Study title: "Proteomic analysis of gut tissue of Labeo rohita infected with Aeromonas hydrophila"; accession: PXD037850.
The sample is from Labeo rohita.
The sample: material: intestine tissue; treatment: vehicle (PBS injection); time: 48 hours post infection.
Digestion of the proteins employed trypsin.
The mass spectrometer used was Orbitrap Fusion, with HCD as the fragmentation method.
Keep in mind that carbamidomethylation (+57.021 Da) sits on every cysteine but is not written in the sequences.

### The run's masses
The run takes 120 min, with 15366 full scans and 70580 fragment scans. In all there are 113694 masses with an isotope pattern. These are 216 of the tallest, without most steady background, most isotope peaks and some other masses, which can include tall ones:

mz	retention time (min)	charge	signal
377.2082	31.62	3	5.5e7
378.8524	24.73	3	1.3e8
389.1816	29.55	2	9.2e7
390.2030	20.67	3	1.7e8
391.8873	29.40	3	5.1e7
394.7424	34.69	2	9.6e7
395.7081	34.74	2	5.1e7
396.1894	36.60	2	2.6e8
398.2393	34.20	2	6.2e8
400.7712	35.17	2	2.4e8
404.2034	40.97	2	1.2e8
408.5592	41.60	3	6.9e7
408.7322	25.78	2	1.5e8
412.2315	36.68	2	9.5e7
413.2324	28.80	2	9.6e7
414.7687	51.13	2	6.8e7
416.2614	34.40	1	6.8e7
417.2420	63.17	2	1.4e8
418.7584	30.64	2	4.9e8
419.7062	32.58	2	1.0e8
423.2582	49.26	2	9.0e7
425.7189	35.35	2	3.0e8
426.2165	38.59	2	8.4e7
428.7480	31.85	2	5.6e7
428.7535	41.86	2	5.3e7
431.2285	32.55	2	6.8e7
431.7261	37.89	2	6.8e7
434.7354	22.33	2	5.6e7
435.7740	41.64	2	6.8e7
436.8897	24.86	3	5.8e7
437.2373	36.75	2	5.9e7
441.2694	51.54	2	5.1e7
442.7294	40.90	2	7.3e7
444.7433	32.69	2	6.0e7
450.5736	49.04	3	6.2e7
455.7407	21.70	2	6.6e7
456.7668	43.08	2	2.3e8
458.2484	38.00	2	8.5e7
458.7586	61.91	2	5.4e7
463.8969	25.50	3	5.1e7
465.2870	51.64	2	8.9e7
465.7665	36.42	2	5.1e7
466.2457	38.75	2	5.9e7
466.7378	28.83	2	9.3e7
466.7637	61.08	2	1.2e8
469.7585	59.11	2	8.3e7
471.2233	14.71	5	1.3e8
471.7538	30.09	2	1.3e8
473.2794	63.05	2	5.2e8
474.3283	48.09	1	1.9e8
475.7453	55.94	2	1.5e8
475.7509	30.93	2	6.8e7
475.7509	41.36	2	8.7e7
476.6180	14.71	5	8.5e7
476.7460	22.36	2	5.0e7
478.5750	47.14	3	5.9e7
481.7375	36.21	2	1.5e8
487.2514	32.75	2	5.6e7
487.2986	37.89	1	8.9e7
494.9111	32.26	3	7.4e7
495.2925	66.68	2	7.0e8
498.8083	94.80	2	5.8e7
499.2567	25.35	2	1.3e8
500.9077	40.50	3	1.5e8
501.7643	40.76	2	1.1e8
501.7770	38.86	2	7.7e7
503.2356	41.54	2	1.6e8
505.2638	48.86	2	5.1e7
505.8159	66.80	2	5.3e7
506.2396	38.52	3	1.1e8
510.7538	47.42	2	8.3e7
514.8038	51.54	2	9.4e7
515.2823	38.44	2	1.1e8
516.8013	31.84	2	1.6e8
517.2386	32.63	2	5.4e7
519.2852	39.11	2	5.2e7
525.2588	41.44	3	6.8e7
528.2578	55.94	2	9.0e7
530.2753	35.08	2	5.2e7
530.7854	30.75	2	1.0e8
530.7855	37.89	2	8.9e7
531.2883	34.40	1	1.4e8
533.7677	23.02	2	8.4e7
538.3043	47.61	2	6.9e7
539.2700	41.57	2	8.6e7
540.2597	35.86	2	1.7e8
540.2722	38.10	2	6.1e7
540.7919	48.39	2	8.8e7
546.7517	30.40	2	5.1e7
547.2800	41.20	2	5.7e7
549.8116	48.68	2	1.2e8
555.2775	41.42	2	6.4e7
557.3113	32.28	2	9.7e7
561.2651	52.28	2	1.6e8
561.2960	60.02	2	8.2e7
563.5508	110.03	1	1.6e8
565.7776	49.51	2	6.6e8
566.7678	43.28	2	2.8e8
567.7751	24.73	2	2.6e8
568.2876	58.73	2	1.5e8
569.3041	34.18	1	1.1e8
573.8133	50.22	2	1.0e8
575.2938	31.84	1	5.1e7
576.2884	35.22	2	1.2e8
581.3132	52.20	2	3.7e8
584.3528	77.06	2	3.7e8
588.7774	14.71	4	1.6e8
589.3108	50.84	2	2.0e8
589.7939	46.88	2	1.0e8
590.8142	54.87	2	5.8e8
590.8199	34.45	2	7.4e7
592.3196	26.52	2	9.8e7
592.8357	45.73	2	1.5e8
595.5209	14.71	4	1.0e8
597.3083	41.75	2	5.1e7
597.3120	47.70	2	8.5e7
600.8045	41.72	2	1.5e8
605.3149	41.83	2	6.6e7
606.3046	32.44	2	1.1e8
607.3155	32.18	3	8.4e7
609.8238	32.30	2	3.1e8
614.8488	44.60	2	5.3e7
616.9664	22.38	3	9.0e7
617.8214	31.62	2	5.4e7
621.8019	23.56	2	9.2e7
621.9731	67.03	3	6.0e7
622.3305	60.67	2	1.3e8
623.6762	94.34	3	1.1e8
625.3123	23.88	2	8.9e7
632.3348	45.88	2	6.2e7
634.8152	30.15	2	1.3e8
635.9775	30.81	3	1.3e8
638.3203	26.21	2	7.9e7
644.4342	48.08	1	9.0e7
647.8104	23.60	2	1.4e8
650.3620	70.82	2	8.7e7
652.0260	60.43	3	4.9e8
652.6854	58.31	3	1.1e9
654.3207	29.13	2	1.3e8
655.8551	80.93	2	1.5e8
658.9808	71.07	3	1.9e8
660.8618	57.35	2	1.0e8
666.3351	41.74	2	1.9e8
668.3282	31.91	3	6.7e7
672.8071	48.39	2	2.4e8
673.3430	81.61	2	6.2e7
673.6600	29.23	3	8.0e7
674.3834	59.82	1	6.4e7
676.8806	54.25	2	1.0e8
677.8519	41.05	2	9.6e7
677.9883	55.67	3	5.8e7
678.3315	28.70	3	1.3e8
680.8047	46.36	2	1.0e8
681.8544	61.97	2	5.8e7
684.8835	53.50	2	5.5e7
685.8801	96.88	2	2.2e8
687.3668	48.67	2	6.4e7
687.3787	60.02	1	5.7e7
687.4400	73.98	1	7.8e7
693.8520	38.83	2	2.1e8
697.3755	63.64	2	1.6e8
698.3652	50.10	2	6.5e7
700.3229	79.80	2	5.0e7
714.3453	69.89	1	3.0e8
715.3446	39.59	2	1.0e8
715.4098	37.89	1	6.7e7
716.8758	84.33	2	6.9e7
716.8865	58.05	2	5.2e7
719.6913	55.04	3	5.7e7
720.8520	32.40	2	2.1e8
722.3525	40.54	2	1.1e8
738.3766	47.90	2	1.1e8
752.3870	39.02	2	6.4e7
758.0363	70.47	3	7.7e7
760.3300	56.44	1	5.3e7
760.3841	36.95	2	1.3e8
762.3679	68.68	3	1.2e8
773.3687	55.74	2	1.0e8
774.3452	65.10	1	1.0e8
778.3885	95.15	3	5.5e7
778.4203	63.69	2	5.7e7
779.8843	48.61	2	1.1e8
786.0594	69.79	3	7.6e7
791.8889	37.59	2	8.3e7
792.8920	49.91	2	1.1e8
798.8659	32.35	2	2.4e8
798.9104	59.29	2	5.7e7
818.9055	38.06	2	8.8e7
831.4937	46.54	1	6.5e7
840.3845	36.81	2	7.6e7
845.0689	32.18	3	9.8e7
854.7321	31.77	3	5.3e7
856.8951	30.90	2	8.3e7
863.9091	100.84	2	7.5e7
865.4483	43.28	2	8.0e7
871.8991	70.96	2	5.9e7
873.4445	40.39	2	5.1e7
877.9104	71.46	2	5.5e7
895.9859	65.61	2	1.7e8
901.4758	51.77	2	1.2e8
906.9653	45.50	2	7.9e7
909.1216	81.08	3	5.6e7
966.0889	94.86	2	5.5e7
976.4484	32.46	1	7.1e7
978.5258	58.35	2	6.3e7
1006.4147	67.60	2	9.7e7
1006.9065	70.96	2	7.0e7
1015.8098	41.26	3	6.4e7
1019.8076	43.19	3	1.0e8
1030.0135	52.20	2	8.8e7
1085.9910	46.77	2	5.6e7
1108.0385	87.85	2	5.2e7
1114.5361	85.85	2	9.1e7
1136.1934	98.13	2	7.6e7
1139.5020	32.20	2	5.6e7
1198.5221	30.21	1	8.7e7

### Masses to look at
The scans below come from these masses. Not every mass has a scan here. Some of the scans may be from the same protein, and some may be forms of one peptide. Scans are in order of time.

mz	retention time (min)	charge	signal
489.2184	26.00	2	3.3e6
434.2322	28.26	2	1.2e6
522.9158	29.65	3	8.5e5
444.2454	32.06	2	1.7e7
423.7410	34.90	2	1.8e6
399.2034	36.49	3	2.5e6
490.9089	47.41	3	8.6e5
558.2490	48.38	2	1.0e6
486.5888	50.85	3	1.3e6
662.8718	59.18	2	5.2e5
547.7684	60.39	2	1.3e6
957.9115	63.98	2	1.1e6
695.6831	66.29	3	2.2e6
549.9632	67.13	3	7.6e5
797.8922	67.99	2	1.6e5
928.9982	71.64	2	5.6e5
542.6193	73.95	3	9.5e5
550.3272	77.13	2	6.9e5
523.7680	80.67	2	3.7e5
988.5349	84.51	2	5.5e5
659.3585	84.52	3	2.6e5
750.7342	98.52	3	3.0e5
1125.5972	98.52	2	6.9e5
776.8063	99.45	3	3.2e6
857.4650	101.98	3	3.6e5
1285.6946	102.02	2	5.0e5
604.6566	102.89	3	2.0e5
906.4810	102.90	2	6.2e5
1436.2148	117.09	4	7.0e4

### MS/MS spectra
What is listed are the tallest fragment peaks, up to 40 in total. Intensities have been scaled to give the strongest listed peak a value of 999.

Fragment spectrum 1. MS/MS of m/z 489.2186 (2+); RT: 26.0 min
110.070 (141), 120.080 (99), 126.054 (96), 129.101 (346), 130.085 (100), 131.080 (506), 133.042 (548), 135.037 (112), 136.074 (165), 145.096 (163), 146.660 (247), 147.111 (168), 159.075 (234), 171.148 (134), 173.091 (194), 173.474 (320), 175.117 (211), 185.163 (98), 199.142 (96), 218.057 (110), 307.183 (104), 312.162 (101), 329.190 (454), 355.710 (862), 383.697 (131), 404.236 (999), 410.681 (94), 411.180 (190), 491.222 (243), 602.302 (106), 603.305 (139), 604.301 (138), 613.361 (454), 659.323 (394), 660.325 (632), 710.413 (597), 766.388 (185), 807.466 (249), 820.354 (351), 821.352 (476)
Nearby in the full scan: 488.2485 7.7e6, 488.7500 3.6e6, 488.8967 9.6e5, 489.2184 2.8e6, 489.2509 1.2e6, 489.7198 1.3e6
Peptide matches:
1) SACGICPGR	confident, 99%
From: Large ribosomal subunit protein eL34 (H4Q32_001154, A0ABQ8MHK7)
Labelled peaks:
110.070 141 ?
120.080 99 ?
126.054 96 ?
129.101 346 ?
130.085 100 ?
131.080 506 a(2)
133.042 548 imm C(cam)
135.037 112 ?
136.074 165 ?
145.096 163 ?
146.660 247 ?
147.111 168 ?
159.075 234 b(2)
171.148 134 ?
173.091 194 ?
173.474 320 ?
175.117 211 y(1)
185.163 98 ?
199.142 96 ?
218.057 110 ?
307.183 104 ?
312.162 101 y(3)-17
329.190 454 y(3)
355.710 862 ?
383.697 131 ?
404.236 999 ?
410.681 94 ?
411.180 190 ?
491.222 243 ?
602.302 106 y(5)
603.305 139 ?
604.301 138 ?
613.361 454 ?
659.323 394 y(6)
660.325 632 ?
710.413 597 ?
766.388 185 ?
807.466 249 ?
820.354 351 ?
821.352 476 ?

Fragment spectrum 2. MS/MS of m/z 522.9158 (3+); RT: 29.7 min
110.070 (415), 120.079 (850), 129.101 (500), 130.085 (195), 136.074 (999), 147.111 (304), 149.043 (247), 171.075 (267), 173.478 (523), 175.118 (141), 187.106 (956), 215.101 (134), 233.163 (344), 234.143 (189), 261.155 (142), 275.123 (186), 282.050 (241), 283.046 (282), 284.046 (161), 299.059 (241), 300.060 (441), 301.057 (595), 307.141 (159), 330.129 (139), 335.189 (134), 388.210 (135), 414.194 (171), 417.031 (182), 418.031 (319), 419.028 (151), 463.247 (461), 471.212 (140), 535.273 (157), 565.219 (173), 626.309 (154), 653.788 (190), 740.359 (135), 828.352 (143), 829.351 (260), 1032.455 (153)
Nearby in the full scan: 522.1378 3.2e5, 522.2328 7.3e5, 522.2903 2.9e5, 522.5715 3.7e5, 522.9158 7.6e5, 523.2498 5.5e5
Peptide matches:
1) FLHHYENYGATSK	confident, 99%
From: Protein disulfide-isomerase A5 (ROHU_017027, A0A498NHN2)
Labelled peaks:
110.070 415 imm H
120.079 850 imm F
129.101 500 y(1)-18
130.085 195 y(1)-17
136.074 999 imm Y
147.111 304 y(1)
149.043 247 ?
171.075 267 ?
173.478 523 ?
175.118 141 ?
187.106 956 ?
215.101 134 ?
233.163 344 a(2)
234.143 189 y(2)
261.155 142 b(2)
275.123 186 internal HH
282.050 241 ?
283.046 282 ?
284.046 161 ?
299.059 241 ?
300.060 441 ?
301.057 595 ?
307.141 159 ?
330.129 139 ?
335.189 134 y(3)
388.210 135 ?
414.194 171 b(6)(2+)
417.031 182 ?
418.031 319 ?
419.028 151 ?
463.247 461 y(5)
471.212 140 b(7)(2+)
535.273 157 b(4)
565.219 173 ?
626.309 154 y(6)
653.788 190 y(11)(2+)
740.359 135 ?
828.352 143 ?
829.351 260 ?
1032.455 153 y(9)

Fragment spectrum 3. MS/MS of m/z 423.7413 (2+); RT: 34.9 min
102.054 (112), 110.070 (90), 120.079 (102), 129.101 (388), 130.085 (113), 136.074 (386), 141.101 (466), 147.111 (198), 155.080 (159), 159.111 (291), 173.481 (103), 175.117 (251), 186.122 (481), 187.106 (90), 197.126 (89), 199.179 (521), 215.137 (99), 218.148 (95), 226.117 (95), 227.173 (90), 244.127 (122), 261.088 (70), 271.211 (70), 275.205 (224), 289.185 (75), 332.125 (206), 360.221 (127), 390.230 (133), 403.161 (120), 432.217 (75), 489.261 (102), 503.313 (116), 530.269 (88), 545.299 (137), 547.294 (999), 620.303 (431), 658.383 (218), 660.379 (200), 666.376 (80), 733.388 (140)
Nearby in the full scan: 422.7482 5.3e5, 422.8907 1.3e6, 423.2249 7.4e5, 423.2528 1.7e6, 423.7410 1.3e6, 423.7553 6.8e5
Peptide matches:
1) IIMEAAAK	confident, 99%
From: Aldehyde dehydrogenase family 3 member A2 (ROHU_028626, A0A498MB36)
Labelled peaks:
102.054 112 imm E
110.070 90 ?
120.079 102 ?
129.101 388 y(1)-18
130.085 113 y(1)-17
136.074 386 ?
141.101 466 ?
147.111 198 y(1)
155.080 159 ?
159.111 291 ?
173.481 103 ?
175.117 251 ?
186.122 481 ?
187.106 90 ?
197.126 89 ?
199.179 521 a(2)
215.137 99 ?
218.148 95 y(2)
226.117 95 ?
227.173 90 b(2)
244.127 122 ?
261.088 70 ?
271.211 70 ?
275.205 224 ?
289.185 75 y(3)
332.125 206 internal MEA
360.221 127 y(4)
390.230 133 ?
403.161 120 internal MEAA
432.217 75 ?
489.261 102 y(5)
503.313 116 ?
530.269 88 ?
545.299 137 ?
547.294 999 ?
620.303 431 y(6)
658.383 218 ?
660.379 200 ?
666.376 80 ?
733.388 140 y(7)

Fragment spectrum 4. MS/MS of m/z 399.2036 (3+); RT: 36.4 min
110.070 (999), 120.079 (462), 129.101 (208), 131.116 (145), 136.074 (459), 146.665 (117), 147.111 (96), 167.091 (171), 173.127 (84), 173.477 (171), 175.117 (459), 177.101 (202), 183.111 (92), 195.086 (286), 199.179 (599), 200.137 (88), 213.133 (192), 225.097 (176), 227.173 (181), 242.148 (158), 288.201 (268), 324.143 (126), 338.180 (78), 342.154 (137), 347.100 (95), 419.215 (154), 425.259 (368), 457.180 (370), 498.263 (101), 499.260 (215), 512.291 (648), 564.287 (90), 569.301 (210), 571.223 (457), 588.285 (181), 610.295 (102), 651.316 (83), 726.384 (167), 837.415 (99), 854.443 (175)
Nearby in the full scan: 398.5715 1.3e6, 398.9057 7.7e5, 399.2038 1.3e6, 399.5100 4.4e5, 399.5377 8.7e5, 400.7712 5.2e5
Peptide matches:
1) HGFDNLSHLR	confident, 99%
From: Aldehyde dehydrogenase family 3 member A2 (ROHU_028626, A0A498MB36)
Labelled peaks:
110.070 999 imm H
120.079 462 imm F
129.101 208 ?
131.116 145 ?
136.074 459 ?
146.665 117 ?
147.111 96 ?
167.091 171 a(2)
173.127 84 ?
173.477 171 ?
175.117 459 y(1)
177.101 202 ?
183.111 92 ?
195.086 286 b(2)
199.179 599 ?
200.137 88 ?
213.133 192 y(3)(2+)
225.097 176 internal SH
227.173 181 ?
242.148 158 ?
288.201 268 y(2)
324.143 126 b(3)-18
338.180 78 internal LSH
342.154 137 b(3)
347.100 95 ?
419.215 154 y(7)-17(2+)
425.259 368 y(3)
457.180 370 b(4)
498.263 101 ?
499.260 215 ?
512.291 648 y(4)
564.287 90 ?
569.301 210 ?
571.223 457 b(5)
588.285 181 ?
610.295 102 ?
651.316 83 ?
726.384 167 ?
837.415 99 y(7)-17
854.443 175 y(7)

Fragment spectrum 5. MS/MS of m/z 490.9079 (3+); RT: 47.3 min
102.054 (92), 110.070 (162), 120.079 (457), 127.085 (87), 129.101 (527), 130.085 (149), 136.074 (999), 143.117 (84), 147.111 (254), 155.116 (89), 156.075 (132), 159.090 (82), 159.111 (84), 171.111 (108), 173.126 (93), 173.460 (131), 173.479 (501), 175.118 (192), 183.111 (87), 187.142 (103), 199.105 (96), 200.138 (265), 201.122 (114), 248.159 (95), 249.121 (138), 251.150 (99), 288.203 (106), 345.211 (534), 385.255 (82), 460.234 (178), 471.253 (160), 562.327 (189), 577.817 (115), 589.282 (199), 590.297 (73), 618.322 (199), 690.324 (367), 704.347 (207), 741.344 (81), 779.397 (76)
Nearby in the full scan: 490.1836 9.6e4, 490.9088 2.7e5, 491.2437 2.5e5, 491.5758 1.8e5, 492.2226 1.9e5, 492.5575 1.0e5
Peptide matches:
1) NIKDFYTEDPTK	confident, 99%
From: Aldehyde dehydrogenase family 3 member A2 (ROHU_028626, A0A498MB36)
Labelled peaks:
102.054 92 imm E
110.070 162 ?
120.079 457 imm F
127.085 87 ?
129.101 527 y(1)-18
130.085 149 y(1)-17
136.074 999 imm Y
143.117 84 ?
147.111 254 y(1)
155.116 89 ?
156.075 132 ?
159.090 82 ?
159.111 84 ?
171.111 108 internal PT-28
173.126 93 ?
173.460 131 ?
173.479 501 ?
175.118 192 ?
183.111 87 ?
187.142 103 ?
199.105 96 internal PT
200.138 265 a(2)
201.122 114 ?
248.159 95 y(2)
249.121 138 ?
251.150 99 ?
288.203 106 ?
345.211 534 y(3)
385.255 82 ?
460.234 178 y(4)
471.253 160 b(4)
562.327 189 ?
577.817 115 ?
589.282 199 y(5)
590.297 73 ?
618.322 199 b(5)
690.324 367 y(6)
704.347 207 ?
741.344 81 ?
779.397 76 ?

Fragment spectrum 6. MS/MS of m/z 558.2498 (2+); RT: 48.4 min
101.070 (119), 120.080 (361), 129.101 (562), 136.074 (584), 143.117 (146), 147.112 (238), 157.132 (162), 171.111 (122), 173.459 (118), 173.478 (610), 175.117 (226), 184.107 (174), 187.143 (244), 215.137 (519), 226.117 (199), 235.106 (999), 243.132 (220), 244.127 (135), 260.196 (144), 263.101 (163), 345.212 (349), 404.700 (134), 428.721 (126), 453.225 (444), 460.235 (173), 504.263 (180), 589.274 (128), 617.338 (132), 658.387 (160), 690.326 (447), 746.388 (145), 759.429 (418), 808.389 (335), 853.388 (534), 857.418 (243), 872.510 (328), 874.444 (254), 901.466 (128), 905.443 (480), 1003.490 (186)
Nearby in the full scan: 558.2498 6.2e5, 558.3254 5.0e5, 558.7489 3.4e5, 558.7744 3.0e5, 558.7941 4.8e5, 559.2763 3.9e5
Compared with scan 5, the neutral mass is about 355.22 Da lighter. Recurring here: scan 5's y(1), y(3), y(4), y(5) and y(6). Shifted by that mass: that scan's b(5) to 263.101 (b(2) here).
Peptide matches:
1) DFYTEDPTK	confident, 99%
From: Aldehyde dehydrogenase family 3 member A2 (ROHU_028626, A0A498MB36)
Labelled peaks:
101.070 119 ?
120.080 361 imm F
129.101 562 y(1)-18
136.074 584 imm Y
143.117 146 ?
147.112 238 y(1)
157.132 162 ?
171.111 122 ?
173.459 118 ?
173.478 610 ?
175.117 226 ?
184.107 174 ?
187.143 244 ?
215.137 519 ?
226.117 199 ?
235.106 999 a(2)
243.132 220 ?
244.127 135 ?
260.196 144 ?
263.101 163 b(2)
345.212 349 y(3)
404.700 134 ?
428.721 126 ?
453.225 444 ?
460.235 173 y(4)
504.263 180 ?
589.274 128 y(5)
617.338 132 ?
658.387 160 ?
690.326 447 y(6)
746.388 145 ?
759.429 418 ?
808.389 335 ?
853.388 534 y(7)
857.418 243 ?
872.510 328 ?
874.444 254 ?
901.466 128 ?
905.443 480 ?
1003.490 186 ?

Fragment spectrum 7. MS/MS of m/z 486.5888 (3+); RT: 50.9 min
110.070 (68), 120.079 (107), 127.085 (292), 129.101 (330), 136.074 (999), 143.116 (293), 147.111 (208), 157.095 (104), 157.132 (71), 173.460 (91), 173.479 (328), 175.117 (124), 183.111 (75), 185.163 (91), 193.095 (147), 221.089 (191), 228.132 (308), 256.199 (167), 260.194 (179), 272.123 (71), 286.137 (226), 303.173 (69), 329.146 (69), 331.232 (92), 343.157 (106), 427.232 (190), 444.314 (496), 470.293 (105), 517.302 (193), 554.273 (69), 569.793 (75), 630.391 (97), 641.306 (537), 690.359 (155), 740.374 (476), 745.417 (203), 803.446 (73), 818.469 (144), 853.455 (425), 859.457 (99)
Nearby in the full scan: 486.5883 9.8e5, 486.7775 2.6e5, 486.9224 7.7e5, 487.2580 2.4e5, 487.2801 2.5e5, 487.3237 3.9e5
Peptide matches:
1) YGVDGILVSNHGAR	confident, 99%
From: (S)-2-hydroxy-acid oxidase (ROHU_007677, A0A498MC15)
Labelled peaks:
110.070 68 imm H
120.079 107 ?
127.085 292 ?
129.101 330 internal GV-28
136.074 999 imm Y
143.116 293 ?
147.111 208 ?
157.095 104 internal GV
157.132 71 ?
173.460 91 ?
173.479 328 ?
175.117 124 y(1)
183.111 75 ?
185.163 91 ?
193.095 147 a(2)
221.089 191 b(2)
228.132 308 ?
256.199 167 ?
260.194 179 ?
272.123 71 internal GVD
286.137 226 internal DGI
303.173 69 y(3)
329.146 69 ?
331.232 92 ?
343.157 106 ?
427.232 190 y(8)(2+)
444.314 496 ?
470.293 105 ?
517.302 193 ?
554.273 69 y(5)
569.793 75 y(11)(2+)
630.391 97 ?
641.306 537 y(6)
690.359 155 ?
740.374 476 y(7)
745.417 203 ?
803.446 73 ?
818.469 144 ?
853.455 425 y(8)
859.457 99 ?

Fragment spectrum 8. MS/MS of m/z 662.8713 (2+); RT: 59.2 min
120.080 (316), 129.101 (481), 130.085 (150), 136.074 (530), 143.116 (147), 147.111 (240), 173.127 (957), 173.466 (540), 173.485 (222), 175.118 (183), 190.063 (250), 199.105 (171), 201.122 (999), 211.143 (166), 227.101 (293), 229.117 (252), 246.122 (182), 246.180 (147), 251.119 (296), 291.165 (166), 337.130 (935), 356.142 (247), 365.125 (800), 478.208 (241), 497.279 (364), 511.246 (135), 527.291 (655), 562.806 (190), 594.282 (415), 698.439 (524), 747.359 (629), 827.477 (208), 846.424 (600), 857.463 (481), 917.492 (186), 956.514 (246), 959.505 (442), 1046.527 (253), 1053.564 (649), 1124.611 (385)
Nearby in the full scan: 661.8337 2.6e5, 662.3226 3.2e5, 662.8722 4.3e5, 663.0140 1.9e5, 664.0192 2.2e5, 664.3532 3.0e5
Peptide matches:
1) TVAPEEPIIEVK	confident, 99%
From: Signal transducing adapter molecule 2 (ROHU_017031, A0A498NI83)
Labelled peaks:
120.080 316 ?
129.101 481 y(1)-18
130.085 150 y(1)-17
136.074 530 ?
143.116 147 ?
147.111 240 y(1)
173.127 957 a(2)
173.466 540 ?
173.485 222 ?
175.118 183 ?
190.063 250 ?
199.105 171 ?
201.122 999 b(2)
211.143 166 ?
227.101 293 ?
229.117 252 ?
246.122 182 ?
246.180 147 y(2)
251.119 296 ?
291.165 166 ?
337.130 935 ?
356.142 247 internal PEE
365.125 800 ?
478.208 241 ?
497.279 364 ?
511.246 135 ?
527.291 655 y(9)(2+)
562.806 190 y(10)(2+)
594.282 415 ?
698.439 524 y(6)
747.359 629 ?
827.477 208 y(7)
846.424 600 ?
857.463 481 ?
917.492 186 ?
956.514 246 y(8)
959.505 442 ?
1046.527 253 ?
1053.564 649 y(9)
1124.611 385 y(10)

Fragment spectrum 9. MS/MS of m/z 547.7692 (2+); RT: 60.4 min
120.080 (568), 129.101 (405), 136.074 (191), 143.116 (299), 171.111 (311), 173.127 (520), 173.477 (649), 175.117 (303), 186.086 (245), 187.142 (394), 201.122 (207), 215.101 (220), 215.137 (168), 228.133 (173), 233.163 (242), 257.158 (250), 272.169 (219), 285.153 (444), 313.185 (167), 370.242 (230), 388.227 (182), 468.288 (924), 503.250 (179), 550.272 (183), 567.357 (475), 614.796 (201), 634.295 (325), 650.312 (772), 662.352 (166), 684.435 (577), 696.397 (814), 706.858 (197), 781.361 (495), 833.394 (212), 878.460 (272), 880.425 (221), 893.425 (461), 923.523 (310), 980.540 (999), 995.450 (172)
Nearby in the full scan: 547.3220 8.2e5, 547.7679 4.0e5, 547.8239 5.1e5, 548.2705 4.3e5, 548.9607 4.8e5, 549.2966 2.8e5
Peptide matches:
1) VDVFMDGGVR	confident, 99%
From: (S)-2-hydroxy-acid oxidase (ROHU_007677, A0A498MC15)
Labelled peaks:
120.080 568 imm F
129.101 405 ?
136.074 191 ?
143.116 299 ?
171.111 311 ?
173.127 520 ?
173.477 649 ?
175.117 303 y(1)
186.086 245 ?
187.142 394 ?
201.122 207 ?
215.101 220 b(2)
215.137 168 ?
228.133 173 ?
233.163 242 ?
257.158 250 y(2)-17
272.169 219 ?
285.153 444 ?
313.185 167 ?
370.242 230 ?
388.227 182 y(4)
468.288 924 ?
503.250 179 y(5)
550.272 183 ?
567.357 475 ?
614.796 201 ?
634.295 325 y(6)
650.312 772 ?
662.352 166 ?
684.435 577 ?
696.397 814 ?
706.858 197 ?
781.361 495 y(7)
833.394 212 ?
878.460 272 ?
880.425 221 y(8)
893.425 461 ?
923.523 310 ?
980.540 999 ?
995.450 172 y(9)
Probably co-isolated: IGGGIEVPVPR, 2+, precursor 547.32. Ions: b(2) 171.111, b(3) 228.133, y(2) 272.169, b(4) 285.153, y(4) 468.288, y(5) 567.357, y(6) 696.397, y(9) 923.523, y(10) 980.540

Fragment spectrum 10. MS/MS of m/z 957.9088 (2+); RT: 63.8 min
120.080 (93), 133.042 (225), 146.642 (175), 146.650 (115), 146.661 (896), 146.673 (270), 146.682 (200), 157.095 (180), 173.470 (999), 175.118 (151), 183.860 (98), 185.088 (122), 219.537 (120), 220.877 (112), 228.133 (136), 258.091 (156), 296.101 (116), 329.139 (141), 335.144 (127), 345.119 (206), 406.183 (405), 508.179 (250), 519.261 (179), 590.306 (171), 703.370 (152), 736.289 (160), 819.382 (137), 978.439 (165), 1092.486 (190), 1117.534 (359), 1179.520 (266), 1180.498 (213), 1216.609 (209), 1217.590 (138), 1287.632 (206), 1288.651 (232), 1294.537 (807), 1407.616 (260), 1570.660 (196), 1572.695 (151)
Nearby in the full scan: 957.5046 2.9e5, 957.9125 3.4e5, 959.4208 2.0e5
Peptide matches:
1) SPCYIDSNCDLAIACR	confident, 99%
From: Aldehyde dehydrogenase family 3 member A2 (ROHU_028626, A0A498MB36)
Labelled peaks:
120.080 93 ?
133.042 225 imm C(cam)
146.642 175 ?
146.650 115 ?
146.661 896 ?
146.673 270 ?
146.682 200 ?
157.095 180 a(2)
173.470 999 ?
175.118 151 y(1)
183.860 98 ?
185.088 122 b(2)
219.537 120 ?
220.877 112 ?
228.133 136 ?
258.091 156 ?
296.101 116 ?
329.139 141 ?
335.144 127 y(2)
345.119 206 b(3)
406.183 405 y(3)
508.179 250 b(4)
519.261 179 y(4)
590.306 171 y(5)
703.370 152 ?
736.289 160 b(6)
819.382 137 ?
978.439 165 y(8)
1092.486 190 y(9)
1117.534 359 ?
1179.520 266 y(10)
1180.498 213 ?
1216.609 209 ?
1217.590 138 ?
1287.632 206 ?
1288.651 232 ?
1294.537 807 y(11)
1407.616 260 y(12)
1570.660 196 y(13)
1572.695 151 ?

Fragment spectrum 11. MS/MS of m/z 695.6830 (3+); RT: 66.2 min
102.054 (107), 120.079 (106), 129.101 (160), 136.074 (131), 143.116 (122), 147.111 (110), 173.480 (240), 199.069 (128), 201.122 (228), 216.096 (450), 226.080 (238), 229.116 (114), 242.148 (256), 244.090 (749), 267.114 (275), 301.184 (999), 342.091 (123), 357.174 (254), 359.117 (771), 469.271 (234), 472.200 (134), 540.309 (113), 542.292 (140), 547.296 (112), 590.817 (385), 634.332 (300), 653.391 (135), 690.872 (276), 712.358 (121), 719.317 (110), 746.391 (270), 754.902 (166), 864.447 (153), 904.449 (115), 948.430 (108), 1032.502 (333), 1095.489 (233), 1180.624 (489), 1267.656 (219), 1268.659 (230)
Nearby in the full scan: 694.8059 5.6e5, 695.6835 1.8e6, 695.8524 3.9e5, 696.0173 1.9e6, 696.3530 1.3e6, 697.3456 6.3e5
Peptide matches: no reliable match

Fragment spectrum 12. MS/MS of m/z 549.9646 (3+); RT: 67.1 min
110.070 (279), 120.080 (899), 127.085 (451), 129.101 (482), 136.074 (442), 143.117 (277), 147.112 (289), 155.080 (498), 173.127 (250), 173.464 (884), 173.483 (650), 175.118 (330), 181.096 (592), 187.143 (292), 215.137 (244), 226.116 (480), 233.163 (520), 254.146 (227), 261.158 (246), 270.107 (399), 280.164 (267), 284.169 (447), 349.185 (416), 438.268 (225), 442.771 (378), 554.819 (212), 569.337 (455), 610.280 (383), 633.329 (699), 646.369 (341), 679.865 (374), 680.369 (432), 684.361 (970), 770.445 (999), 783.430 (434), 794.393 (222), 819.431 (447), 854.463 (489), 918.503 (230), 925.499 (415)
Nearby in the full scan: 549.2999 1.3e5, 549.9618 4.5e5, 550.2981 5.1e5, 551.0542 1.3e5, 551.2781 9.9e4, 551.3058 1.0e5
Peptide matches:
1) GPDSPGVLAAVDATIHK	confident, 99%
From: Protein disulfide-isomerase A5 (ROHU_017027, A0A498NHN2)
Labelled peaks:
110.070 279 imm H
120.080 899 ?
127.085 451 a(2)
129.101 482 y(1)-18
136.074 442 ?
143.117 277 ?
147.112 289 y(1)
155.080 498 b(2)
173.127 250 ?
173.464 884 ?
173.483 650 ?
175.118 330 ?
181.096 592 ?
187.143 292 ?
215.137 244 ?
226.116 480 ?
233.163 520 ?
254.146 227 internal PGV
261.158 246 ?
270.107 399 b(3)
280.164 267 ?
284.169 447 y(2)
349.185 416 ?
438.268 225 internal PGVLA
442.771 378 ?
554.819 212 ?
569.337 455 y(5)
610.280 383 b(7)
633.329 699 ?
646.369 341 y(13)(2+)
679.865 374 ?
680.369 432 ?
684.361 970 y(6)
770.445 999 ?
783.430 434 y(7)
794.393 222 b(9)
819.431 447 ?
854.463 489 y(8)
918.503 230 ?
925.499 415 y(9)

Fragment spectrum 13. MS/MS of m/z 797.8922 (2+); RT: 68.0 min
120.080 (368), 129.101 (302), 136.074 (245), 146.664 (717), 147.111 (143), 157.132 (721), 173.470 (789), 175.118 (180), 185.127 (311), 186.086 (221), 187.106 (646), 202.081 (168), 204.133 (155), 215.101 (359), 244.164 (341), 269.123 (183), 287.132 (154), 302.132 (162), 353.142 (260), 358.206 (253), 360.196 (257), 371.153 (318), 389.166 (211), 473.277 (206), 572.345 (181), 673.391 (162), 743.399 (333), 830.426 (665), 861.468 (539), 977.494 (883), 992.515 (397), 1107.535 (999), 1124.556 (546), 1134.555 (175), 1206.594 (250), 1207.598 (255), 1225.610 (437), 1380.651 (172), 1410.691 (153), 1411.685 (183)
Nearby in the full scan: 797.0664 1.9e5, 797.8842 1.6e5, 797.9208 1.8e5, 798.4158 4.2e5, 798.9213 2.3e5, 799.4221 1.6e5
Peptide matches:
1) DVSSVDMSTTVLGQR	confident, 99%
From: (S)-2-hydroxy-acid oxidase (ROHU_007677, A0A498MC15)
Labelled peaks:
120.080 368 ?
129.101 302 ?
136.074 245 ?
146.664 717 ?
147.111 143 ?
157.132 721 ?
173.470 789 ?
175.118 180 y(1)
185.127 311 ?
186.086 221 ?
187.106 646 a(2)
202.081 168 ?
204.133 155 ?
215.101 359 b(2)
244.164 341 ?
269.123 183 ?
287.132 154 ?
302.132 162 b(3)
353.142 260 ?
358.206 253 ?
360.196 257 y(3)
371.153 318 b(4)-18
389.166 211 b(4)
473.277 206 y(4)
572.345 181 y(5)
673.391 162 y(6)
743.399 333 ?
830.426 665 ?
861.468 539 y(8)
977.494 883 ?
992.515 397 y(9)
1107.535 999 y(10)
1124.556 546 ?
1134.555 175 ?
1206.594 250 y(11)
1207.598 255 y(11) 13C
1225.610 437 ?
1380.651 172 y(13)
1410.691 153 ?
1411.685 183 ?
Probably co-isolated: AIGQTFFSSGLQNPK, 2+, precursor 797.92. Ions: y(1) 147.111, b(2) 185.127, y(2) 244.164, y(3) 358.206, y(7) 743.399, y(8) 830.426, y(9) 977.494, y(10) 1124.556, y(11) 1225.610, y(13) 1410.691

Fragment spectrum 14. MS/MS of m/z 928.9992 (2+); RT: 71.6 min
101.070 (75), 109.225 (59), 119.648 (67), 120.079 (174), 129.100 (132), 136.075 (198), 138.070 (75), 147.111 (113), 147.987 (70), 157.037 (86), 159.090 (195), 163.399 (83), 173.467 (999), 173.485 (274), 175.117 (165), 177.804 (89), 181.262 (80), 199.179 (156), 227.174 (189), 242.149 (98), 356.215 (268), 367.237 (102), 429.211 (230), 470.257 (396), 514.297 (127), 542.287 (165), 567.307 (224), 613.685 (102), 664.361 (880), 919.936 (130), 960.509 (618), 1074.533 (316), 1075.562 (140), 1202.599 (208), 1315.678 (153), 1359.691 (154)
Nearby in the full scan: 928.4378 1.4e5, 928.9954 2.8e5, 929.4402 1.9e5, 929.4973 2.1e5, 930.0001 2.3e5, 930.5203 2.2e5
Peptide matches:
1) IIEWLQNPQAPPPPEK	confident, 99%
From: Protein disulfide-isomerase A5 (ROHU_017027, A0A498NHN2)
Labelled peaks:
101.070 75 imm Q
109.225 59 ?
119.648 67 ?
120.079 174 ?
129.100 132 y(1)-18
136.075 198 ?
138.070 75 ?
147.111 113 y(1)
147.987 70 ?
157.037 86 ?
159.090 195 imm W
163.399 83 ?
173.467 999 ?
173.485 274 ?
175.117 165 ?
177.804 89 ?
181.262 80 ?
199.179 156 a(2)
227.174 189 b(2)
242.149 98 internal LQ
356.215 268 b(3)
367.237 102 ?
429.211 230 internal IEW
470.257 396 y(4)
514.297 127 a(4)
542.287 165 b(4)
567.307 224 y(5)
613.685 102 ?
664.361 880 y(6)
919.936 130 ?
960.509 618 y(9)
1074.533 316 y(10)
1075.562 140 ?
1202.599 208 y(11)
1315.678 153 y(12)
1359.691 154 ?

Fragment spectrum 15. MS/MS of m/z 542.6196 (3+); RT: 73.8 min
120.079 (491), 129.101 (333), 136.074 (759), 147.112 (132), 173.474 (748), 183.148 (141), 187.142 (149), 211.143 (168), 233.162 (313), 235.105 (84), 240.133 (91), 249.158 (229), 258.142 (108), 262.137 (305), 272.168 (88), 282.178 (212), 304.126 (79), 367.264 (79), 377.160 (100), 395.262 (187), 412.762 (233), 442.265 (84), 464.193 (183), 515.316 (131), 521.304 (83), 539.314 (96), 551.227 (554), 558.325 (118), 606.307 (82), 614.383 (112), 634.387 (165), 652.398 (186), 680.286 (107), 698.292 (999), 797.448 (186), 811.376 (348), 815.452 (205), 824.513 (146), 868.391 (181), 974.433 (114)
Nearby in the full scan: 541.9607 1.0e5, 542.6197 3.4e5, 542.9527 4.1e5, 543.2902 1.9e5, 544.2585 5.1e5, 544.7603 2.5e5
Peptide matches:
1) EKPLALYIFSSDDK	confident, 99%
From: Aldehyde dehydrogenase family 3 member A2 (ROHU_028626, A0A498MB36)
Labelled peaks:
120.079 491 imm F
129.101 333 y(1)-18
136.074 759 imm Y
147.112 132 y(1)
173.474 748 ?
183.148 141 internal PL-28
187.142 149 ?
211.143 168 internal PL
233.162 313 ?
235.105 84 internal FS
240.133 91 b(2)-18
249.158 229 ?
258.142 108 b(2)
262.137 305 y(2)
272.168 88 ?
282.178 212 internal PLA
304.126 79 ?
367.264 79 ?
377.160 100 y(3)
395.262 187 internal PLAL
412.762 233 ?
442.265 84 ?
464.193 183 y(4)
515.316 131 ?
521.304 83 b(5)-18
539.314 96 b(5)
551.227 554 y(5)
558.325 118 internal PLALY
606.307 82 ?
614.383 112 ?
634.387 165 b(6)-18
652.398 186 b(6)
680.286 107 y(6)-18
698.292 999 y(6)
797.448 186 b(7)-18
811.376 348 y(7)
815.452 205 b(7)
824.513 146 ?
868.391 181 ?
974.433 114 y(8)

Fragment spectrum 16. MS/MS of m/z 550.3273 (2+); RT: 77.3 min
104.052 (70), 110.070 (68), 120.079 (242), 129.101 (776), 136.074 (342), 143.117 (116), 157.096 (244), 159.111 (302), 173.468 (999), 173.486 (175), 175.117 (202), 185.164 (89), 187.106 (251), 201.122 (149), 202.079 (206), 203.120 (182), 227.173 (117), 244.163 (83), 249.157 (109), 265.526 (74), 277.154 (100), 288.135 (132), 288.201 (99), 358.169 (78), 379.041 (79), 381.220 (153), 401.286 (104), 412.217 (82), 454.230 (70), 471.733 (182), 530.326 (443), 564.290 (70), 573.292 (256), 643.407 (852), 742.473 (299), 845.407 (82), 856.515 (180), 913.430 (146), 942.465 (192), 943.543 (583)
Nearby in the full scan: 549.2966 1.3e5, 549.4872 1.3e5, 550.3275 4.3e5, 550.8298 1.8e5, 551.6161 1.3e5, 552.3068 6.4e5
Peptide matches:
1) GVSNVLEILR	confident, 99%
From: (S)-2-hydroxy-acid oxidase (ROHU_007677, A0A498MC15)
Labelled peaks:
104.052 70 ?
110.070 68 ?
120.079 242 ?
129.101 776 a(2)
136.074 342 ?
143.117 116 ?
157.096 244 b(2)
159.111 302 internal VS-28
173.468 999 ?
173.486 175 ?
175.117 202 y(1)
185.164 89 ?
187.106 251 internal VS
201.122 149 ?
202.079 206 internal SN
203.120 182 ?
227.173 117 internal IL
244.163 83 ?
249.157 109 ?
265.526 74 ?
277.154 100 ?
288.135 132 ?
288.201 99 y(2)
358.169 78 b(4)
379.041 79 ?
381.220 153 ?
401.286 104 y(3)
412.217 82 ?
454.230 70 ?
471.733 182 ?
530.326 443 y(4)
564.290 70 ?
573.292 256 ?
643.407 852 y(5)
742.473 299 y(6)
845.407 82 ?
856.515 180 y(7)
913.430 146 ?
942.465 192 ?
943.543 583 y(8)

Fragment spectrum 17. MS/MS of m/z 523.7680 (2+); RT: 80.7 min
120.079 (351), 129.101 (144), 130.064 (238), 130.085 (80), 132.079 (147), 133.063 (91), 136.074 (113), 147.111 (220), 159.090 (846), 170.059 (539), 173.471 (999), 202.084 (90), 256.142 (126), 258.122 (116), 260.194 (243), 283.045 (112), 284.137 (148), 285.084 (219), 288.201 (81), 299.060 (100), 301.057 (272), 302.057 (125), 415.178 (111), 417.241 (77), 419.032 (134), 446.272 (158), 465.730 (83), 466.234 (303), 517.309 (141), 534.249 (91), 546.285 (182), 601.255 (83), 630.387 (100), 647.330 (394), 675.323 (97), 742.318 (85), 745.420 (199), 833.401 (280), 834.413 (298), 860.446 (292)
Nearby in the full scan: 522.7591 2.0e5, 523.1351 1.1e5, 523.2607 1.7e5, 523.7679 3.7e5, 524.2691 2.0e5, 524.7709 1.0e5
Peptide matches:
1) WDDIAWLK	confident, 99%
From: (S)-2-hydroxy-acid oxidase (ROHU_007677, A0A498MC15)
Labelled peaks:
120.079 351 ?
129.101 144 y(1)-18
130.064 238 ?
130.085 80 y(1)-17
132.079 147 ?
133.063 91 ?
136.074 113 ?
147.111 220 y(1)
159.090 846 imm W
170.059 539 ?
173.471 999 ?
202.084 90 ?
256.142 126 ?
258.122 116 ?
260.194 243 y(2)
283.045 112 ?
284.137 148 ?
285.084 219 ?
288.201 81 ?
299.060 100 ?
301.057 272 ?
302.057 125 ?
415.178 111 internal DDIA
417.241 77 ?
419.032 134 ?
446.272 158 y(3)
465.730 83 ?
466.234 303 ?
517.309 141 y(4)
534.249 91 ?
546.285 182 ?
601.255 83 b(5)
630.387 100 y(5)
647.330 394 ?
675.323 97 ?
742.318 85 ?
745.420 199 y(6)
833.401 280 ?
834.413 298 ?
860.446 292 y(7)

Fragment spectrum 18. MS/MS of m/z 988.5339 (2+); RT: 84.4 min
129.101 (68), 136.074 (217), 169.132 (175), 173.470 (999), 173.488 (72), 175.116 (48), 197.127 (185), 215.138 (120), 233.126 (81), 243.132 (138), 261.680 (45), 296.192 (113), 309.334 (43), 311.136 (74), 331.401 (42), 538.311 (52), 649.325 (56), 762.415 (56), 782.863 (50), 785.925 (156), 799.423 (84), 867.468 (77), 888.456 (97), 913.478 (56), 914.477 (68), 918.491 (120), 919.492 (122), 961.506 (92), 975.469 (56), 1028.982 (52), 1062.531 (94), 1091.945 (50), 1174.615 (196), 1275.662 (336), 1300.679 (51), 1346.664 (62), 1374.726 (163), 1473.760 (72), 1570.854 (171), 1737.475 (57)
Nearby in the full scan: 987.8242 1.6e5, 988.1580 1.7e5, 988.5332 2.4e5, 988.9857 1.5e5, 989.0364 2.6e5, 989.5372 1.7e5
Peptide matches:
1) ELYPVVTGGVTETQELLK	fairly confident, 90%
From: Aldehyde dehydrogenase family 3 member A2 (ROHU_028626, A0A498MB36)
Labelled peaks:
129.101 68 y(1)-18
136.074 217 imm Y
169.132 175 ?
173.470 999 ?
173.488 72 ?
175.116 48 ?
197.127 185 ?
215.138 120 a(2)
233.126 81 ?
243.132 138 b(2)
261.680 45 ?
296.192 113 internal PVV
309.334 43 ?
311.136 74 ?
331.401 42 ?
538.311 52 ?
649.325 56 ?
762.415 56 ?
782.863 50 ?
785.925 156 y(15)(2+)
799.423 84 ?
867.468 77 y(16)(2+)
888.456 97 ?
913.478 56 ?
914.477 68 ?
918.491 120 ?
919.492 122 ?
961.506 92 y(8)
975.469 56 ?
1028.982 52 ?
1062.531 94 ?
1091.945 50 ?
1174.615 196 y(11)
1275.662 336 y(12)
1300.679 51 ?
1346.664 62 b(13)
1374.726 163 y(13)
1473.760 72 ?
1570.854 171 y(15)
1737.475 57 ?

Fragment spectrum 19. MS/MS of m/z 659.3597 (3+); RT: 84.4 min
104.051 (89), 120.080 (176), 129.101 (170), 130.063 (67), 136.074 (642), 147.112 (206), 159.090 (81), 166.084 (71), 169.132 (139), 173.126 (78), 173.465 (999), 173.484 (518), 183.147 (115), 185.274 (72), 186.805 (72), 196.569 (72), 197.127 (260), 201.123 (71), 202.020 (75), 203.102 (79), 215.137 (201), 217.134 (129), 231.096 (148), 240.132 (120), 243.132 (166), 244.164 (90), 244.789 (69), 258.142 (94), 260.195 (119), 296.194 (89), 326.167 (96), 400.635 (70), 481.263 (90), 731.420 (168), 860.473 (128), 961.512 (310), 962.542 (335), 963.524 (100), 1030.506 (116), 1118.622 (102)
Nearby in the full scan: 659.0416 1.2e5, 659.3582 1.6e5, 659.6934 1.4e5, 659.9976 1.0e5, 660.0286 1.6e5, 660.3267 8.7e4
Peptide matches:
1) ELYPVVTGGVTETQELLK	fairly confident, 90%
From: Aldehyde dehydrogenase family 3 member A2 (ROHU_028626, A0A498MB36)
Labelled peaks:
104.051 89 ?
120.080 176 ?
129.101 170 y(1)-18
130.063 67 ?
136.074 642 imm Y
147.112 206 y(1)
159.090 81 ?
166.084 71 ?
169.132 139 ?
173.126 78 ?
173.465 999 ?
173.484 518 ?
183.147 115 ?
185.274 72 ?
186.805 72 ?
196.569 72 ?
197.127 260 ?
201.123 71 ?
202.020 75 ?
203.102 79 ?
215.137 201 a(2)
217.134 129 ?
231.096 148 ?
240.132 120 internal VTG-18
243.132 166 b(2)
244.164 90 ?
244.789 69 ?
258.142 94 internal VTG
260.195 119 y(2)
296.194 89 internal PVV
326.167 96 ?
400.635 70 ?
481.263 90 y(8)(2+)
731.420 168 y(6)
860.473 128 y(7)
961.512 310 y(8)
962.542 335 ?
963.524 100 ?
1030.506 116 ?
1118.622 102 ?

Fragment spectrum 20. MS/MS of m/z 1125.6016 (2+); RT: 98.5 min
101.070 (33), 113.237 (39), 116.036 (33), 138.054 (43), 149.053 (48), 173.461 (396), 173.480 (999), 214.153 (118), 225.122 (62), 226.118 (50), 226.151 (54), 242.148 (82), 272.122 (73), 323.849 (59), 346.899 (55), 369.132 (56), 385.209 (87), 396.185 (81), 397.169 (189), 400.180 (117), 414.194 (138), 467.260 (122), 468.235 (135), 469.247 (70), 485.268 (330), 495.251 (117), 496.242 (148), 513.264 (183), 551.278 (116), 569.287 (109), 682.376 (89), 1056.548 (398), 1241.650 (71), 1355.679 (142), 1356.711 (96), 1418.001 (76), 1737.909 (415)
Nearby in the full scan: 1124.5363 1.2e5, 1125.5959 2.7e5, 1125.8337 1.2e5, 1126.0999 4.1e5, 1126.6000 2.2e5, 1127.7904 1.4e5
Peptide matches:
1) QLDGVPATIDALPEVVEAVEGK	tentative, 60%
2) anything else	tentative, 40%
From: (S)-2-hydroxy-acid oxidase (ROHU_007677, A0A498MC15), if the peptide is right
Labelled peaks:
101.070 33 a(1)
113.237 39 ?
116.036 33 ?
138.054 43 ?
149.053 48 ?
173.461 396 ?
173.480 999 ?
214.153 118 a(2)
225.122 62 b(2)-17
226.118 50 ?
226.151 54 ?
242.148 82 b(2)
272.122 73 internal DGV
323.849 59 ?
346.899 55 ?
369.132 56 ?
385.209 87 ?
396.185 81 b(4)-18
397.169 189 b(4)-17
400.180 117 ?
414.194 138 b(4)
467.260 122 ?
468.235 135 ?
469.247 70 ?
485.268 330 y(5)-18
495.251 117 b(5)-18
496.242 148 ?
513.264 183 b(5)
551.278 116 ?
569.287 109 internal PATIDA
682.376 89 ?
1056.548 398 y(10)
1241.650 71 ?
1355.679 142 ?
1356.711 96 ?
1418.001 76 ?
1737.909 415 y(17)

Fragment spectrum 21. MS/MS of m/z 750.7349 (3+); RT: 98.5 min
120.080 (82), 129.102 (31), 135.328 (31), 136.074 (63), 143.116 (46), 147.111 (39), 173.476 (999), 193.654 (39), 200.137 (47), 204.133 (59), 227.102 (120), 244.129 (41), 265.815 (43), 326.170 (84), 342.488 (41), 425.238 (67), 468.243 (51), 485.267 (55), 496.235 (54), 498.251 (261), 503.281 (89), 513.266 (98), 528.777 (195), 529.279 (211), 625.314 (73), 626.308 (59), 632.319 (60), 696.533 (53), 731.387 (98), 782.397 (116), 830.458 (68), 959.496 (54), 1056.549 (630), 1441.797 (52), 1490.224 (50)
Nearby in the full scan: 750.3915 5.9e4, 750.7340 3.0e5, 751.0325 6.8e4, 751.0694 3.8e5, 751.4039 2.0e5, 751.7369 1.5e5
Peptide matches:
1) QLDGVPATIDALPEVVEAVEGK	fairly confident, 90%
From: (S)-2-hydroxy-acid oxidase (ROHU_007677, A0A498MC15)
Labelled peaks:
120.080 82 ?
129.102 31 y(1)-18
135.328 31 ?
136.074 63 ?
143.116 46 ?
147.111 39 y(1)
173.476 999 ?
193.654 39 ?
200.137 47 ?
204.133 59 y(2)
227.102 120 ?
244.129 41 ?
265.815 43 ?
326.170 84 internal PEV
342.488 41 ?
425.238 67 internal PEVV
468.243 51 ?
485.267 55 y(5)-18
496.235 54 b(5)-17
498.251 261 internal PATID
503.281 89 y(5)
513.266 98 b(5)
528.777 195 y(10)(2+)
529.279 211 y(10)(2+) 13C
625.314 73 internal PEVVEA
626.308 59 ?
632.319 60 y(6)
696.533 53 ?
731.387 98 y(7)
782.397 116 b(8)
830.458 68 y(8)
959.496 54 y(9)
1056.549 630 y(10)
1441.797 52 ?
1490.224 50 ?

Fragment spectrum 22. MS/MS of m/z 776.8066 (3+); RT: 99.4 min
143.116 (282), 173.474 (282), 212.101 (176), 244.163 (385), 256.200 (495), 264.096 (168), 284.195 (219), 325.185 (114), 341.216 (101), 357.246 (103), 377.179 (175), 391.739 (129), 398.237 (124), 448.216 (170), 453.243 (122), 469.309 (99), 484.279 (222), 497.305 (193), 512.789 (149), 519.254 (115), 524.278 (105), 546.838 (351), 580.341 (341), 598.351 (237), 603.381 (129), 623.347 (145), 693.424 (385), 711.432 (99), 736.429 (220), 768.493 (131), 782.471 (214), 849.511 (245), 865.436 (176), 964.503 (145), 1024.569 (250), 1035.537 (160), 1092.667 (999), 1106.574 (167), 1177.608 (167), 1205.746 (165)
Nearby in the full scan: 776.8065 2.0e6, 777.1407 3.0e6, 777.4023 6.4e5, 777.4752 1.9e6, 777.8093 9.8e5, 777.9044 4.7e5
Peptide matches: no peptide assigned

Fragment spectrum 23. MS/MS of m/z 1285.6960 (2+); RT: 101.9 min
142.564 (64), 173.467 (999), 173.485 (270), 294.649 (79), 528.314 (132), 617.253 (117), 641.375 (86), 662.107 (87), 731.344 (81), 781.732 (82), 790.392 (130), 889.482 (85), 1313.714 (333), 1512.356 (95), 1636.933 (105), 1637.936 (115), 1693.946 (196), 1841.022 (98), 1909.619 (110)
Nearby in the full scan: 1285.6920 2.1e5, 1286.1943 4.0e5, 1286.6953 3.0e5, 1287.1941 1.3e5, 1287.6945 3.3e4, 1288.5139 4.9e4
Peptide matches:
1) VMQEEIFGPLLPILTVSGADEAIK	fairly confident, 90%
From: Aldehyde dehydrogenase family 3 member A2 (ROHU_028626, A0A498MB36)
Labelled peaks:
142.564 64 ?
173.467 999 ?
173.485 270 ?
294.649 79 ?
528.314 132 ?
617.253 117 b(5)
641.375 86 ?
662.107 87 ?
731.344 81 ?
781.732 82 ?
790.392 130 y(8)
889.482 85 ?
1313.714 333 y(13)
1512.356 95 ?
1636.933 105 y(16)
1637.936 115 y(16) 13C
1693.946 196 y(17)
1841.022 98 y(18)
1909.619 110 ?

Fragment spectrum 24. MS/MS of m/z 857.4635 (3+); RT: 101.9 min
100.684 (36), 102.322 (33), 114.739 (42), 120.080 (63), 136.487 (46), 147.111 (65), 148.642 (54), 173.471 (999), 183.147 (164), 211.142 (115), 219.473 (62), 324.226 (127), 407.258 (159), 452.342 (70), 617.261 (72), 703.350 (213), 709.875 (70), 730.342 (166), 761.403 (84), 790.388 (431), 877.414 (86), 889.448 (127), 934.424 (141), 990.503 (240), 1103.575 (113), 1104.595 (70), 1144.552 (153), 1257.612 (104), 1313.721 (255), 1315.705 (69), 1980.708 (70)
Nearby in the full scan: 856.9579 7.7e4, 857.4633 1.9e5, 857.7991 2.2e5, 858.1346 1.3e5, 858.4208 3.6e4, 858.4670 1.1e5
Same neutral mass as scan 23, in a different charge state and at about the same time. Shared peaks include scan 23's b(5), y(8) and y(13).
Peptide matches:
1) VMQEEIFGPLLPILTVSGADEAIK	confident, 99%
From: Aldehyde dehydrogenase family 3 member A2 (ROHU_028626, A0A498MB36)
Labelled peaks:
100.684 36 ?
102.322 33 ?
114.739 42 ?
120.080 63 imm F
136.487 46 ?
147.111 65 y(1)
148.642 54 ?
173.471 999 ?
183.147 164 internal PL-28
211.142 115 internal PL
219.473 62 ?
324.226 127 internal PLL
407.258 159 ?
452.342 70 ?
617.261 72 b(5)
703.350 213 y(7)
709.875 70 ?
730.342 166 b(6)
761.403 84 ?
790.388 431 y(8)
877.414 86 b(7)
889.448 127 y(9)
934.424 141 b(8)
990.503 240 y(10)
1103.575 113 y(11)
1104.595 70 ?
1144.552 153 b(10)
1257.612 104 ?
1313.721 255 y(13)
1315.705 69 ?
1980.708 70 ?

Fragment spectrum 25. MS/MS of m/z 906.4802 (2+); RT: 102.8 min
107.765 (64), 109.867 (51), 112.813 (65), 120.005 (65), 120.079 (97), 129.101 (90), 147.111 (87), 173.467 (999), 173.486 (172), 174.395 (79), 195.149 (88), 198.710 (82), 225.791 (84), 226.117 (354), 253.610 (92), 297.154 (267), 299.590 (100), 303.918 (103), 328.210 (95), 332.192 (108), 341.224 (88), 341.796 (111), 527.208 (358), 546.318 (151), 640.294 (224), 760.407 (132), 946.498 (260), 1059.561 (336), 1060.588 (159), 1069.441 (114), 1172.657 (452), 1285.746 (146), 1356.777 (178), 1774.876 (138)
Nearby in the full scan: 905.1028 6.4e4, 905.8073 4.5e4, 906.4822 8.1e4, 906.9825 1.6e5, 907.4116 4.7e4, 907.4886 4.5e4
Peptide matches:
1) DDPQAIIIWDVLTGQK	confident, 99%
From: Eukaryotic translation initiation factor 3 subunit B (EIF3B, A0A498M6G7)
Labelled peaks:
107.765 64 ?
109.867 51 ?
112.813 65 ?
120.005 65 ?
120.079 97 ?
129.101 90 y(1)-18
147.111 87 y(1)
173.467 999 ?
173.486 172 ?
174.395 79 ?
195.149 88 ?
198.710 82 ?
225.791 84 ?
226.117 354 ?
253.610 92 ?
297.154 267 internal PQA
299.590 100 ?
303.918 103 ?
328.210 95 ?
332.192 108 y(3)
341.224 88 ?
341.796 111 ?
527.208 358 b(5)
546.318 151 y(5)
640.294 224 b(6)
760.407 132 y(7)
946.498 260 y(8)
1059.561 336 y(9)
1060.588 159 ?
1069.441 114 ?
1172.657 452 y(10)
1285.746 146 y(11)
1356.777 178 y(12)
1774.876 138 ?

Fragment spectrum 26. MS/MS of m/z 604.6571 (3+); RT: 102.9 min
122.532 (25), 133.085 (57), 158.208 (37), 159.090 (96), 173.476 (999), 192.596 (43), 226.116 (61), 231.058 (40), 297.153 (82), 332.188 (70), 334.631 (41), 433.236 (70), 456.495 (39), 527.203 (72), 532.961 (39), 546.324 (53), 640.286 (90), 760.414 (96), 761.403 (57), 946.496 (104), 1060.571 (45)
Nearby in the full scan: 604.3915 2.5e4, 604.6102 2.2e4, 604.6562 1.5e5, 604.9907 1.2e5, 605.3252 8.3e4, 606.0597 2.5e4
The same neutral mass as scan 25, at another charge and at about the same time. The peaks in common include that scan's b(5), b(6), y(3), y(5), y(7) and y(8).
Peptide matches:
1) DDPQAIIIWDVLTGQK	confident, 99%
From: Eukaryotic translation initiation factor 3 subunit B (EIF3B, A0A498M6G7)
Labelled peaks:
122.532 25 ?
133.085 57 ?
158.208 37 ?
159.090 96 imm W
173.476 999 ?
192.596 43 ?
226.116 61 ?
231.058 40 b(2)
297.153 82 internal PQA
332.188 70 y(3)
334.631 41 ?
433.236 70 y(4)
456.495 39 ?
527.203 72 b(5)
532.961 39 ?
546.324 53 y(5)
640.286 90 b(6)
760.414 96 y(7)
761.403 57 ?
946.496 104 y(8)
1060.571 45 ?

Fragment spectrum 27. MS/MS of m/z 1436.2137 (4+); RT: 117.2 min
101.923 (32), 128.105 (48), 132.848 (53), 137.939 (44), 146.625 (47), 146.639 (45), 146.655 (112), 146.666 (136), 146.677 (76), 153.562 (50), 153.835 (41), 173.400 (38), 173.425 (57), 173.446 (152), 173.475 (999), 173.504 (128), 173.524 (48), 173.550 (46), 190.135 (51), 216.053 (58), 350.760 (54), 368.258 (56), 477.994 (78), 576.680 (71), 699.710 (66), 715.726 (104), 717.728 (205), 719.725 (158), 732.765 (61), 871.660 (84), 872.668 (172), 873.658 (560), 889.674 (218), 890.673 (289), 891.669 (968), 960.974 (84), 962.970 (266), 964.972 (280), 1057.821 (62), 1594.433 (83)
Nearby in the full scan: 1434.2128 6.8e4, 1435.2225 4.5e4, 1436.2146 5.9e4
Peptide matches: no confident match

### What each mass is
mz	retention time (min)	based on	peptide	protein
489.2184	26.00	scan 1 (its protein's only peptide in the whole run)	SACGICPGR	Large ribosomal subunit protein eL34 (A0ABQ8MHK7) (rests on one peptide)
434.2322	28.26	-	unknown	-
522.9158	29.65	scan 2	FLHHYENYGATSK	Protein disulfide-isomerase A5 (A0A498NHN2)
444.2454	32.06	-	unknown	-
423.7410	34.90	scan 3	IIMEAAAK	Aldehyde dehydrogenase family 3 member A2 (A0A498MB36)
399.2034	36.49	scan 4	HGFDNLSHLR	Aldehyde dehydrogenase family 3 member A2 (A0A498MB36)
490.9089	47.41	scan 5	NIKDFYTEDPTK	Aldehyde dehydrogenase family 3 member A2 (A0A498MB36)
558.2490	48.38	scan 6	DFYTEDPTK	Aldehyde dehydrogenase family 3 member A2 (A0A498MB36)
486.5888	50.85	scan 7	YGVDGILVSNHGAR	(S)-2-hydroxy-acid oxidase (A0A498MC15)
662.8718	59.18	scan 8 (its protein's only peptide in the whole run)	TVAPEEPIIEVK	Signal transducing adapter molecule 2 (A0A498NI83) (rests on one peptide)
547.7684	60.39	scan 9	VDVFMDGGVR	(S)-2-hydroxy-acid oxidase (A0A498MC15)
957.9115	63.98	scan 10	SPCYIDSNCDLAIACR	Aldehyde dehydrogenase family 3 member A2 (A0A498MB36)
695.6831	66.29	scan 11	unknown	-
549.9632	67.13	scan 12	GPDSPGVLAAVDATIHK	Protein disulfide-isomerase A5 (A0A498NHN2)
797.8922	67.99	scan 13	DVSSVDMSTTVLGQR	(S)-2-hydroxy-acid oxidase (A0A498MC15)
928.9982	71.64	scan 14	IIEWLQNPQAPPPPEK	Protein disulfide-isomerase A5 (A0A498NHN2)
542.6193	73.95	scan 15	EKPLALYIFSSDDK	Aldehyde dehydrogenase family 3 member A2 (A0A498MB36)
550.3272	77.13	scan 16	GVSNVLEILR	(S)-2-hydroxy-acid oxidase (A0A498MC15)
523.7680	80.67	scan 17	WDDIAWLK	(S)-2-hydroxy-acid oxidase (A0A498MC15)
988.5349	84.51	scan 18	ELYPVVTGGVTETQELLK	Aldehyde dehydrogenase family 3 member A2 (A0A498MB36)
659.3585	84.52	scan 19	ELYPVVTGGVTETQELLK	Aldehyde dehydrogenase family 3 member A2 (A0A498MB36)
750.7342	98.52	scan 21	QLDGVPATIDALPEVVEAVEGK	(S)-2-hydroxy-acid oxidase (A0A498MC15)
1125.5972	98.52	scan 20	QLDGVPATIDALPEVVEAVEGK (uncertain)	(S)-2-hydroxy-acid oxidase (A0A498MC15), if the peptide is right
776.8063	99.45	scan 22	unknown	-
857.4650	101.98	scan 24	VMQEEIFGPLLPILTVSGADEAIK	Aldehyde dehydrogenase family 3 member A2 (A0A498MB36)
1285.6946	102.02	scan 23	VMQEEIFGPLLPILTVSGADEAIK	Aldehyde dehydrogenase family 3 member A2 (A0A498MB36)
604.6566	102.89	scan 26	DDPQAIIIWDVLTGQK	EIF3B
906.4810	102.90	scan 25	DDPQAIIIWDVLTGQK	EIF3B
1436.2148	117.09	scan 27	unknown	-

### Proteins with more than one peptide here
- Scans 2, 12 and 14: 3 peptides of Protein disulfide-isomerase A5 (ROHU_017027, A0A498NHN2). These scans cover residues 231-243, 318-334 and 369-384 of its 513 residues.
- Scans 3, 4, 5, 6, 10, 15, 18, 19, 23 and 24: 8 peptides of Aldehyde dehydrogenase family 3 member A2 (ROHU_028626, A0A498MB36). These scans cover residues 150-167, 184-191, 204-219, 256-267, 319-342, 348-361 and 406-415 of its 927 residues.
- Scans 7, 9, 13, 16, 17 and 21: 6 peptides of (S)-2-hydroxy-acid oxidase (ROHU_007677, A0A498MC15). These scans cover residues 56-70, 219-226, 250-295 and 328-337 of its 429 residues. Scan 20 may belong here too.